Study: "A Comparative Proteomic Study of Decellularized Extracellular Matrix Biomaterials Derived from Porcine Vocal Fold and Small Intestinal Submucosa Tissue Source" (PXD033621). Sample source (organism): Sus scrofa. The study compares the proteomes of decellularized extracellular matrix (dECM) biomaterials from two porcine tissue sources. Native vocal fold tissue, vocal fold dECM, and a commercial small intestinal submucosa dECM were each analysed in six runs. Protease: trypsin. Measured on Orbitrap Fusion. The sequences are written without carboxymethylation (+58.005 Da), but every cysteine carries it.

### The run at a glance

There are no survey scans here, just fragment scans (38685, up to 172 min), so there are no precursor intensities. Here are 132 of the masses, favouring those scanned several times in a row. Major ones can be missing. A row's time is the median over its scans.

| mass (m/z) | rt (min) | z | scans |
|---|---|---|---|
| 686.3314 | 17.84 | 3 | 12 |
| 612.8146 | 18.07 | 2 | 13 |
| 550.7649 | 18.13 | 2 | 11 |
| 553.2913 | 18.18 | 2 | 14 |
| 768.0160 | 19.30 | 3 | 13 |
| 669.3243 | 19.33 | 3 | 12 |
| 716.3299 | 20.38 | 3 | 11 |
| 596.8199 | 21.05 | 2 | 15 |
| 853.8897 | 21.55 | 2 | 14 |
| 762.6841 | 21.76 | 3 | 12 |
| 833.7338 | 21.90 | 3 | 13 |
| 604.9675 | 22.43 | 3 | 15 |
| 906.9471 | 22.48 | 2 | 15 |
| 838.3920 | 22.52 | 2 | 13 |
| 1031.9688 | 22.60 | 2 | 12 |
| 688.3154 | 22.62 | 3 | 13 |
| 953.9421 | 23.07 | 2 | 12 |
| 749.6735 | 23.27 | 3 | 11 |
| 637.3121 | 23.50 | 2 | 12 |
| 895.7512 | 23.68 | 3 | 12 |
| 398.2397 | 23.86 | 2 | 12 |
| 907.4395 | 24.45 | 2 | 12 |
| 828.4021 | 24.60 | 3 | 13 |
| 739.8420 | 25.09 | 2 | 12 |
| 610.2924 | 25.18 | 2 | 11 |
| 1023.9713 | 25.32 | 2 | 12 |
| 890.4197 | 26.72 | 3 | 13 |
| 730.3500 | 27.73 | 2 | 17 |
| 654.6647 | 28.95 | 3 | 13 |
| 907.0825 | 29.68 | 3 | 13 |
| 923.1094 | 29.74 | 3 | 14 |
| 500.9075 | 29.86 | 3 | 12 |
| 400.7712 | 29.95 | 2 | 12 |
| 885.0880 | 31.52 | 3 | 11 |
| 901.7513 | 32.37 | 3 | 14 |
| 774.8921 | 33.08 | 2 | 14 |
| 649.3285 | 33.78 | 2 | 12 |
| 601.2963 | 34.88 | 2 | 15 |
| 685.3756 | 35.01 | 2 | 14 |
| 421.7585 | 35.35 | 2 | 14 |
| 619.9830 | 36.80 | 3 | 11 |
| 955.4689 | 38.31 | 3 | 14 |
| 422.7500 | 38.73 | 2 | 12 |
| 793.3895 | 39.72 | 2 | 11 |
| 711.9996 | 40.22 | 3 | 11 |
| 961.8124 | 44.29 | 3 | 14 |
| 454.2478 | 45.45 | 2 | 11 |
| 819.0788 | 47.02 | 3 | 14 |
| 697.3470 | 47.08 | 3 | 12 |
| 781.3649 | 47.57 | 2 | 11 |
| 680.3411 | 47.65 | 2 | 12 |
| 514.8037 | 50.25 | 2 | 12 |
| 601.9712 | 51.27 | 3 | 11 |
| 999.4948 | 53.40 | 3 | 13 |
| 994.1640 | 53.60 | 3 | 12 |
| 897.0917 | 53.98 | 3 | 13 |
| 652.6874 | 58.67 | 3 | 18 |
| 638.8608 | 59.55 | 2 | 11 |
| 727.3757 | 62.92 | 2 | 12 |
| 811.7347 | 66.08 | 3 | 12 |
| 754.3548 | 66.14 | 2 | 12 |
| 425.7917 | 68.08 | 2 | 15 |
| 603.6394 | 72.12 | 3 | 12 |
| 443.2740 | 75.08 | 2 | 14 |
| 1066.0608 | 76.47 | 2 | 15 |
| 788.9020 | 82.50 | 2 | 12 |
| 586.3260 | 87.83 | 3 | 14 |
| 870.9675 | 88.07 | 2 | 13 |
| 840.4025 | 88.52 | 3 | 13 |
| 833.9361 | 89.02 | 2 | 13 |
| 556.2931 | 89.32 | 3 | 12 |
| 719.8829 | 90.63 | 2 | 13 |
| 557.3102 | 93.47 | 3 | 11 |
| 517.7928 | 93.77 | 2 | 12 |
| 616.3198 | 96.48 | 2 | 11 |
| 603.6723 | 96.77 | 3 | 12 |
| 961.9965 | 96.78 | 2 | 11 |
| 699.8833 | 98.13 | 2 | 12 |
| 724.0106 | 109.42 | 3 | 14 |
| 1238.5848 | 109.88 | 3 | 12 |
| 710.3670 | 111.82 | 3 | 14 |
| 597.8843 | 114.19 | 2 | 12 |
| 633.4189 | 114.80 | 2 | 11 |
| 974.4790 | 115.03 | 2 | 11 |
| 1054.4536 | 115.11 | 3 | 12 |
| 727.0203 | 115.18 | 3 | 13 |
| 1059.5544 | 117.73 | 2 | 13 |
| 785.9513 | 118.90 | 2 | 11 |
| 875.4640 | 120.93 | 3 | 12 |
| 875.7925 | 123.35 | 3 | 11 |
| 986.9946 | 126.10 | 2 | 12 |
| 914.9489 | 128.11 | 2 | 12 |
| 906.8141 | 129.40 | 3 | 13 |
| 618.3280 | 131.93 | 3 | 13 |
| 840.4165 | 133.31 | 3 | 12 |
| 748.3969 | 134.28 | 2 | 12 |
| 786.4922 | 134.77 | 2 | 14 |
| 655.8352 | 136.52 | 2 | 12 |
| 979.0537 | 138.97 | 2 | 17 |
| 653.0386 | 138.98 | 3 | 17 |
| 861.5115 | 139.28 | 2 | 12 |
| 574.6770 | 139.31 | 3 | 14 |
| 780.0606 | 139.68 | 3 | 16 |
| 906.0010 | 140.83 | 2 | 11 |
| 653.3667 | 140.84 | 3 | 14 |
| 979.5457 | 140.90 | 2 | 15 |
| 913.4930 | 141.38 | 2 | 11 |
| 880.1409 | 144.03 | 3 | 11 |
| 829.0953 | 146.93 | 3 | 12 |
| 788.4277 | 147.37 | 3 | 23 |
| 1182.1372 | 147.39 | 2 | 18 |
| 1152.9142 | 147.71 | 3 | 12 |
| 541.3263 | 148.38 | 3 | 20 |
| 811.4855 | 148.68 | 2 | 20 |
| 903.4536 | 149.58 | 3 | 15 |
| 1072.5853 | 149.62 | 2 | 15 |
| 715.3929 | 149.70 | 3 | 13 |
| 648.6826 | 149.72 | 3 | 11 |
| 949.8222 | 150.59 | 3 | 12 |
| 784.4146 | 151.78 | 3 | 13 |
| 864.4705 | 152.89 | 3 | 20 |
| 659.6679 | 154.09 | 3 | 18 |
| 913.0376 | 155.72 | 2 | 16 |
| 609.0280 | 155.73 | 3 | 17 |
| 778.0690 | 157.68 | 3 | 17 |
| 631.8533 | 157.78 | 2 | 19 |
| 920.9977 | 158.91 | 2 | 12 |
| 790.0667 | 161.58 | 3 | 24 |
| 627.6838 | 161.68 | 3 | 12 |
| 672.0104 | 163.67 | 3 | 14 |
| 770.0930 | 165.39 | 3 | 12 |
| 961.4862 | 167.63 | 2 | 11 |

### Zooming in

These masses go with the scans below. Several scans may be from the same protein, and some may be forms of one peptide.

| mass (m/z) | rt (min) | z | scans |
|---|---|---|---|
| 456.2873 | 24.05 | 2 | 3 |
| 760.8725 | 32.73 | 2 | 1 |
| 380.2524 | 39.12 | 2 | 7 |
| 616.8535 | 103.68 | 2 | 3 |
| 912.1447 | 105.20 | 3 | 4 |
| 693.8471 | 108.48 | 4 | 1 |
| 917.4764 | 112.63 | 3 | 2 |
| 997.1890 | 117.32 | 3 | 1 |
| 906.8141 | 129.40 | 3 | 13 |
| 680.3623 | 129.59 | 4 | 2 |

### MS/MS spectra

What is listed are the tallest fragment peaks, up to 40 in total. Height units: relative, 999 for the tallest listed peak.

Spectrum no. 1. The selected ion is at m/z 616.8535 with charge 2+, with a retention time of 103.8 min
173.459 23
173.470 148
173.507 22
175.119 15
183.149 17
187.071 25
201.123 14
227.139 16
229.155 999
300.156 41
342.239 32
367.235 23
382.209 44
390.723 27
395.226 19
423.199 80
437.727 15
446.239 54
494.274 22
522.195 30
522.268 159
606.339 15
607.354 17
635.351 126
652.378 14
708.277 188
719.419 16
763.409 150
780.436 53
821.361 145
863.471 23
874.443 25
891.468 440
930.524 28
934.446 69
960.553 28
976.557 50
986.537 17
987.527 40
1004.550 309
What each peak is:
| m/z | ion |
|---|---|
| 187.071 | b2 |
| 229.155 | y2 |
| 342.239 | y3 |
| 382.209 | b7^2+ |
| 423.199 | b4 |
| 437.727 | b8-NH3^2+ |
| 446.239 | b8^2+ |
| 494.274 | a5 |
| 522.268 | b5 |
| 607.354 | a6 |
| 635.351 | b6 |
| 763.409 | b7 |
| 863.471 | a8 |
| 874.443 | b8-NH3 |
| 891.468 | b8 |
| 976.557 | a9 |
| 986.537 | b9-H2O |
| 987.527 | b9-NH3 |
| 1004.550 | b9 |
Rank 1: DAVHVLQQLPL, near certain, 99%

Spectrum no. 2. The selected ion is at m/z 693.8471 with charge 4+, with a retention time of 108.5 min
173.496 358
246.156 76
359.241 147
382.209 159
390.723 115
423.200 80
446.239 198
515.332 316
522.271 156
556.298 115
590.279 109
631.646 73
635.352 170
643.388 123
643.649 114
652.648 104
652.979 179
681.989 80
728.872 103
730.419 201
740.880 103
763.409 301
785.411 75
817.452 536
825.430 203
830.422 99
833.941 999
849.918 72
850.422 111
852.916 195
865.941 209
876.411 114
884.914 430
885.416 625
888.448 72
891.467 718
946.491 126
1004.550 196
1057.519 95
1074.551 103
Against scan 1, the neutral mass is about 1539.67 Da heavier. The peaks in common include scan 1's b4, b5, b6, b7, b7^2+, b8, b8^2+ and b9.
What each peak is:
| m/z | ion |
|---|---|
| 246.156 | y2 |
| 359.241 | y3 |
| 382.209 | b7^2+ |
| 423.200 | b4 |
| 446.239 | b8^2+ |
| 515.332 | y5 |
| 522.271 | b5 |
| 635.352 | b6 |
| 643.388 | y6 |
| 730.419 | y7 |
| 740.880 | b13^2+ |
| 763.409 | b7 |
| 817.452 | y8 |
| 849.918 | b15^2+ |
| 850.422 | b15^2+ iso1 |
| 852.916 | y16-CH4SO^2+ |
| 876.411 | y16-NH3^2+ |
| 884.914 | y16^2+ |
| 885.416 | y16^2+ iso1 |
| 891.467 | b8 |
| 946.491 | y9 |
| 1004.550 | b9 |
| 1057.519 | y10-NH3 |
| 1074.551 | y10 |
Rank 1: DAVHVLQQLPLLDAM[Oxidation]QESSQGVLAR, carrying a calcium ion in place of two protons (+37.947 Da) at an undetermined site, likely, 70% / DAVHVLQQLP[Oxidation]LLDAMQESSQGVLAR plus a calcium ion in place of two protons (+37.947 Da), site not determined, long shot, 20%

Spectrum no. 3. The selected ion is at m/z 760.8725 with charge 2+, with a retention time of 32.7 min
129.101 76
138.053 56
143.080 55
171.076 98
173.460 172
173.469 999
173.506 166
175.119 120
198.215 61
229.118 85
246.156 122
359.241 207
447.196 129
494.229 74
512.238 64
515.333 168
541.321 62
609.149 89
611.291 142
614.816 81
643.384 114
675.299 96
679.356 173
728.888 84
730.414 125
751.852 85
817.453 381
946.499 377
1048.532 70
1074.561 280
What each peak is:
| m/z | ion |
|---|---|
| 175.119 | y1 |
| 229.118 | b2 |
| 246.156 | y2 |
| 359.241 | y3 |
| 447.196 | b4 |
| 515.333 | y5 |
| 611.291 | y11^2+ |
| 643.384 | y6 |
| 730.414 | y7 |
| 751.852 | p-H2O^2+ |
| 817.453 | y8 |
| 946.499 | y9 |
| 1074.561 | y10 |
Rank 1: LDAM[Oxidation]QESSQGVLAR, near certain, 99%

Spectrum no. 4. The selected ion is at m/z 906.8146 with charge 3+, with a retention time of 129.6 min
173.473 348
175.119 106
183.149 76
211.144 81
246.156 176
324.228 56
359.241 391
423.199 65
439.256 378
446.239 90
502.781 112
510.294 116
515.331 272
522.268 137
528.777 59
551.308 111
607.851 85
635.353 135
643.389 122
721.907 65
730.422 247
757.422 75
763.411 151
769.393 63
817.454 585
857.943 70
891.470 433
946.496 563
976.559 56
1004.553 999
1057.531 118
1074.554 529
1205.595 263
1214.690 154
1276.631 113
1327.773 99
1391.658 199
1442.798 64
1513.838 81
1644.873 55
Relative to scan 1, this peptide measures about 1485.73 Da heavier. The peaks in common include scan 1's b4, b5, b6, b7, b8, b8^2+ and b9.
What each peak is:
| m/z | ion |
|---|---|
| 175.119 | y1 |
| 183.149 | internal LP-CO |
| 211.144 | internal LP |
| 246.156 | y2 |
| 324.228 | internal LPL |
| 359.241 | y3 |
| 423.199 | b4 |
| 439.256 | internal PLLD |
| 446.239 | b8^2+ |
| 502.781 | b9^2+ |
| 510.294 | internal PLLDA |
| 515.331 | y5 |
| 522.268 | b5 |
| 528.777 | y10-H2O^2+ |
| 551.308 | b10^2+ |
| 607.851 | b11^2+ |
| 635.353 | b6 |
| 643.389 | y6 |
| 721.907 | b13^2+ |
| 730.422 | y7 |
| 757.422 | b14^2+ |
| 763.411 | b7 |
| 817.454 | y8 |
| 857.943 | y16^2+ |
| 891.470 | b8 |
| 946.496 | y9 |
| 976.559 | a9 |
| 1004.553 | b9 |
| 1057.531 | y10-NH3 |
| 1074.554 | y10 |
| 1205.595 | y11 |
| 1214.690 | b11 |
| 1276.631 | y12 |
| 1327.773 | b12 |
| 1391.658 | y13 |
| 1442.798 | b13 |
| 1513.838 | b14 |
| 1644.873 | b15 |
Rank 1: DAVHVLQQLPLLDAMQESSQGVLAR, near certain, 99%

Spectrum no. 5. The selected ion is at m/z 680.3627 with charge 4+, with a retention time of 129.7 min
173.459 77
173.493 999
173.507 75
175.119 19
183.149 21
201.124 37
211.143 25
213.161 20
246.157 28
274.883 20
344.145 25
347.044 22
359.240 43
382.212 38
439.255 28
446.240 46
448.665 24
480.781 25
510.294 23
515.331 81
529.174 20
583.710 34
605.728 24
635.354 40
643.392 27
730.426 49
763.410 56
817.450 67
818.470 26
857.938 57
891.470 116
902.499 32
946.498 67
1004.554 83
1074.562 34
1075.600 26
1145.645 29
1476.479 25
Same neutral mass as scan 4, at another charge and at about the same time. The peaks in common include scan 4's y3, y5, y6, y7, y8, y9, y10 and y16^2+.
What each peak is:
| m/z | ion |
|---|---|
| 175.119 | y1 |
| 246.157 | y2 |
| 359.240 | y3 |
| 382.212 | b7^2+ |
| 439.255 | internal PLLD |
| 446.240 | b8^2+ |
| 510.294 | internal PLLDA |
| 515.331 | y5 |
| 635.354 | b6 |
| 643.392 | y6 |
| 730.426 | y7 |
| 763.410 | b7 |
| 817.450 | y8 |
| 857.938 | y16^2+ |
| 891.470 | b8 |
| 946.498 | y9 |
| 1004.554 | b9 |
| 1074.562 | y10 |
Rank 1: DAVHVLQQLPLLDAMQESSQGVLAR, near certain, 99%

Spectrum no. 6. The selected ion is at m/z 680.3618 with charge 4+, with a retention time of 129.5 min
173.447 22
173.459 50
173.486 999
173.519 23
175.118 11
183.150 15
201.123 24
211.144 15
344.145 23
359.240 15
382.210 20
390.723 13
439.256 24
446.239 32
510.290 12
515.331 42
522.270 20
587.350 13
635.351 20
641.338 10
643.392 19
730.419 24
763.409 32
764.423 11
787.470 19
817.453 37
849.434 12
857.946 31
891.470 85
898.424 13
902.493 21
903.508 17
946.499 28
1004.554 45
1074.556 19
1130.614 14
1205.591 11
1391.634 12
The same precursor as scan 5 and at about the same time. Shared peaks include scan 5's y3, y5, y6, y7, y8, y9, y10 and y16^2+.
What each peak is:
| m/z | ion |
|---|---|
| 175.118 | y1 |
| 359.240 | y3 |
| 382.210 | b7^2+ |
| 439.256 | internal PLLD |
| 446.239 | b8^2+ |
| 510.290 | internal PLLDA |
| 515.331 | y5 |
| 522.270 | b5 |
| 635.351 | b6 |
| 641.338 | internal PLLDAM |
| 643.392 | y6 |
| 730.419 | y7 |
| 763.409 | b7 |
| 817.453 | y8 |
| 849.434 | y16-NH3^2+ |
| 857.946 | y16^2+ |
| 891.470 | b8 |
| 946.499 | y9 |
| 1004.554 | b9 |
| 1074.556 | y10 |
| 1205.591 | y11 |
Rank 1: DAVHVLQQLPLLDAMQESSQGVLAR, near certain, 99%

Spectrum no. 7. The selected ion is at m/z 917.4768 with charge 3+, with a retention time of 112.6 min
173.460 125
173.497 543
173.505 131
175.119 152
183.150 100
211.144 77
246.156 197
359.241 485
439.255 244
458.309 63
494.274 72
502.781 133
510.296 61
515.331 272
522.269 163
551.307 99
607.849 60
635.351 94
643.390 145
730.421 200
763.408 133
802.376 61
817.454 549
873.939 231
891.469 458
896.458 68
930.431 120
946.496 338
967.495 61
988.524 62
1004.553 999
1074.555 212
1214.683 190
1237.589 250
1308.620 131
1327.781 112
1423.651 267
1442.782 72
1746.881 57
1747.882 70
Compared with scan 4, the neutral mass is about 31.99 Da heavier. Shared peaks include scan 4's y2, y3, y5, y6, y7, y8, y9 and y10. Moved by the same mass, divided by the ion's charge: scan 4's y11 to 1237.589, y12 to 1308.620, y13 to 1423.651, y16^2+ to 873.939.
What each peak is:
| m/z | ion |
|---|---|
| 175.119 | y1 |
| 183.150 | internal LP-CO |
| 211.144 | internal LP |
| 246.156 | y2 |
| 359.241 | y3 |
| 439.255 | internal PLLD |
| 458.309 | y4 |
| 494.274 | a5 |
| 502.781 | b9^2+ |
| 510.296 | internal PLLDA |
| 515.331 | y5 |
| 522.269 | b5 |
| 551.307 | b10^2+ |
| 607.849 | b11^2+ |
| 635.351 | b6 |
| 643.390 | y6 |
| 730.421 | y7 |
| 763.408 | b7 |
| 817.454 | y8 |
| 873.939 | y16^2+ |
| 891.469 | b8 |
| 946.496 | y9 |
| 967.495 | b17^2+ |
| 1004.553 | b9 |
| 1074.555 | y10 |
| 1214.683 | b11 |
| 1237.589 | y11 |
| 1308.620 | y12 |
| 1327.781 | b12 |
| 1423.651 | y13 |
| 1746.881 | y16 |
| 1747.882 | y16 iso1 |
Rank 1: DAVHVLQQLPLLDAM[Dioxidation]QESSQGVLAR, very likely, 90%

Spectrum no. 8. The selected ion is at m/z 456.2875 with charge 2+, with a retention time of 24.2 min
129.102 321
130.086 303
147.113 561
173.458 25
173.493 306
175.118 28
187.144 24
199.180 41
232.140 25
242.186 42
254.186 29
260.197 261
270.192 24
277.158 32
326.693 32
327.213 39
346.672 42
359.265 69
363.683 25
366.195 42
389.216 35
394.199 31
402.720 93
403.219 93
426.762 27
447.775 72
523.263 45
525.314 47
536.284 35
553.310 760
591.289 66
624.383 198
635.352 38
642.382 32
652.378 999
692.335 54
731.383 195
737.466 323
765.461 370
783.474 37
What each peak is:
| m/z | ion |
|---|---|
| 129.102 | y1-H2O |
| 130.086 | y1-NH3 |
| 147.113 | y1 |
| 242.186 | y2-H2O |
| 260.197 | y2 |
| 270.192 | b2 |
| 277.158 | b5^2+ |
| 326.693 | b6^2+ |
| 327.213 | b3 |
| 359.265 | y3 |
| 447.775 | p-NH3^2+ |
| 525.314 | a5 |
| 536.284 | b5-NH3 |
| 553.310 | b5 |
| 624.383 | a6 |
| 635.352 | b6-NH3 |
| 642.382 | y6 |
| 652.378 | b6 |
| 737.466 | a7 |
| 765.461 | b7 |
Rank 1: RLGPEVIK, near certain, 98%

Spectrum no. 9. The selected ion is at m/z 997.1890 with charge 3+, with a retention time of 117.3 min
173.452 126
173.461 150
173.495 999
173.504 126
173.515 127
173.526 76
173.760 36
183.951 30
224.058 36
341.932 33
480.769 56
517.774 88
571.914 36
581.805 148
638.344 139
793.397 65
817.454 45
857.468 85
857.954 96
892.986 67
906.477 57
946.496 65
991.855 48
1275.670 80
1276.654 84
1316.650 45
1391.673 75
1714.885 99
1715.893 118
Compared with scan 4, this peptide measures about 271.12 Da heavier. The peaks in common include scan 4's y8, y9, y13 and y16^2+. Moved by the same mass, divided by the ion's charge: that scan's b5 to 793.397 (b7 here), b6 to 906.477 (b8 here), b8^2+ to 581.805 (b10^2+ here), b9 to 1275.670 (b11 here), b9^2+ to 638.344 (b11^2+ here).
What each peak is:
| m/z | ion |
|---|---|
| 517.774 | b9^2+ |
| 581.805 | b10^2+ |
| 638.344 | b11^2+ |
| 793.397 | b7 |
| 817.454 | y8 |
| 857.468 | b15^2+ |
| 857.954 | y16^2+ |
| 892.986 | b16^2+ |
| 906.477 | b8 |
| 946.496 | y9 |
| 1275.670 | b11 |
| 1391.673 | y13 |
| 1714.885 | y16 |
| 1715.893 | y16 iso1 |
Rank 1: DRDAVHVLQQLPLLDAMQESSQGVLAR, very likely, 90%

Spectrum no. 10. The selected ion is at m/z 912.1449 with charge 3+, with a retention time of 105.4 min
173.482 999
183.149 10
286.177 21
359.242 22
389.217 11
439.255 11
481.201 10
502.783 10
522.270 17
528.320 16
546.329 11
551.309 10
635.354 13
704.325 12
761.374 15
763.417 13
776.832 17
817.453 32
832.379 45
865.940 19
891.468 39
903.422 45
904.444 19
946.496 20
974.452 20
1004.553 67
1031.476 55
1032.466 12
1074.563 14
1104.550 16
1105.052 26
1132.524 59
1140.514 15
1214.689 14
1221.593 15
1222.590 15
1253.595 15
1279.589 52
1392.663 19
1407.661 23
Relative to scan 4, this peptide measures about 15.99 Da heavier. Recurring here: scan 4's b9, b9^2+, b10^2+, b11, y3, y8, y9 and y10. Moved by the same mass, divided by the ion's charge: scan 4's y11 to 1221.593, y13 to 1407.661, y16^2+ to 865.940.
What each peak is:
| m/z | ion |
|---|---|
| 359.242 | y3 |
| 502.783 | b9^2+ |
| 522.270 | b5 |
| 551.309 | b10^2+ |
| 635.354 | b6 |
| 704.325 | y13^2+ |
| 763.417 | b7 |
| 817.453 | y8 |
| 865.940 | y16^2+ |
| 891.468 | b8 |
| 946.496 | y9 |
| 1004.553 | b9 |
| 1074.563 | y10 |
| 1214.689 | b11 |
| 1221.593 | y11 |
| 1222.590 | y11 iso1 |
| 1407.661 | y13 |
Rank 1: DAVHVLQQLPLLDAM[Oxidation]QESSQGVLAR, near certain, 99%
Probably mixed in: TLAFLFTGAAGADAEAGGGK (2+), giving b3 286.177, y5 389.217, b5 546.329, y10 832.379, y11 903.422, y12 974.452, y13 1031.476, y14 1132.524, y15 1279.589

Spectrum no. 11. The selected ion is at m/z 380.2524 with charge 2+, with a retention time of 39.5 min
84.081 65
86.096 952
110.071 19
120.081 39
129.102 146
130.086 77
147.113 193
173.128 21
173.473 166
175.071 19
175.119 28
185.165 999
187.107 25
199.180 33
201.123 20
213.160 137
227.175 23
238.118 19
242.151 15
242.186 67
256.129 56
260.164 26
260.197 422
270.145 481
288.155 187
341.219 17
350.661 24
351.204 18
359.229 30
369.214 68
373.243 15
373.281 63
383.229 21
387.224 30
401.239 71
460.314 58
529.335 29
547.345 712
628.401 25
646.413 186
What each peak is:
| m/z | ion |
|---|---|
| 84.081 | Imm-K-NH3 |
| 86.096 | Imm-L/I |
| 129.102 | y1-H2O |
| 130.086 | y1-NH3 |
| 147.113 | y1 |
| 173.128 | internal SI-CO |
| 175.071 | internal SS |
| 185.165 | a2 |
| 187.107 | internal VS |
| 199.180 | internal IL-CO |
| 201.123 | internal SI |
| 213.160 | b2 |
| 227.175 | internal IL |
| 242.186 | y2-H2O |
| 260.197 | y2 |
| 270.145 | internal SSI-H2O |
| 288.155 | internal SSI |
| 359.229 | a4 |
| 369.214 | b4-H2O |
| 373.281 | y3 |
| 387.224 | b4 |
| 401.239 | internal SSIL |
| 460.314 | y4 |
| 529.335 | y5-H2O |
| 547.345 | y5 |
| 628.401 | y6-H2O |
| 646.413 | y6 |
Rank 1: LVSSILK, very likely, 95%

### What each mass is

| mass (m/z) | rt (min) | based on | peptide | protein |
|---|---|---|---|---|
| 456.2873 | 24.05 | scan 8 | RLGPEVIK | BPIFB1 |
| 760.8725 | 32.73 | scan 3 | LDAM[Oxidation]QESSQGVLAR | BPIFB1 |
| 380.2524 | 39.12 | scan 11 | LVSSILK | BPIFB1 |
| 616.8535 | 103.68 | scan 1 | DAVHVLQQLPL | BPIFB1 |
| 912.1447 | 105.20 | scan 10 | DAVHVLQQLPLLDAM[Oxidation]QESSQGVLAR | BPIFB1 |
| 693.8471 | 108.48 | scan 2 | DAVHVLQQLPLLDAM[Oxidation]QESSQGVLAR with a calcium ion in place of two protons (+37.947 Da) (unlocalised) (site uncertain) | BPIFB1 |
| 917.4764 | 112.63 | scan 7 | DAVHVLQQLPLLDAM[Dioxidation]QESSQGVLAR | BPIFB1 |
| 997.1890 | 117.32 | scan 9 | DRDAVHVLQQLPLLDAMQESSQGVLAR | BPIFB1 |
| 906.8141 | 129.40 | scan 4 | DAVHVLQQLPLLDAMQESSQGVLAR | BPIFB1 |
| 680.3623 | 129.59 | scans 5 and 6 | DAVHVLQQLPLLDAMQESSQGVLAR | BPIFB1 |

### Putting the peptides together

- Scans 1, 2, 3, 4, 5, 6, 7, 8, 9, 10 and 11: 6 peptides of BPI fold containing family B member 1 (BPIFB1, A0A8D1KXC5). These scans cover residues 30-37 and 46-79 of its 472 residues.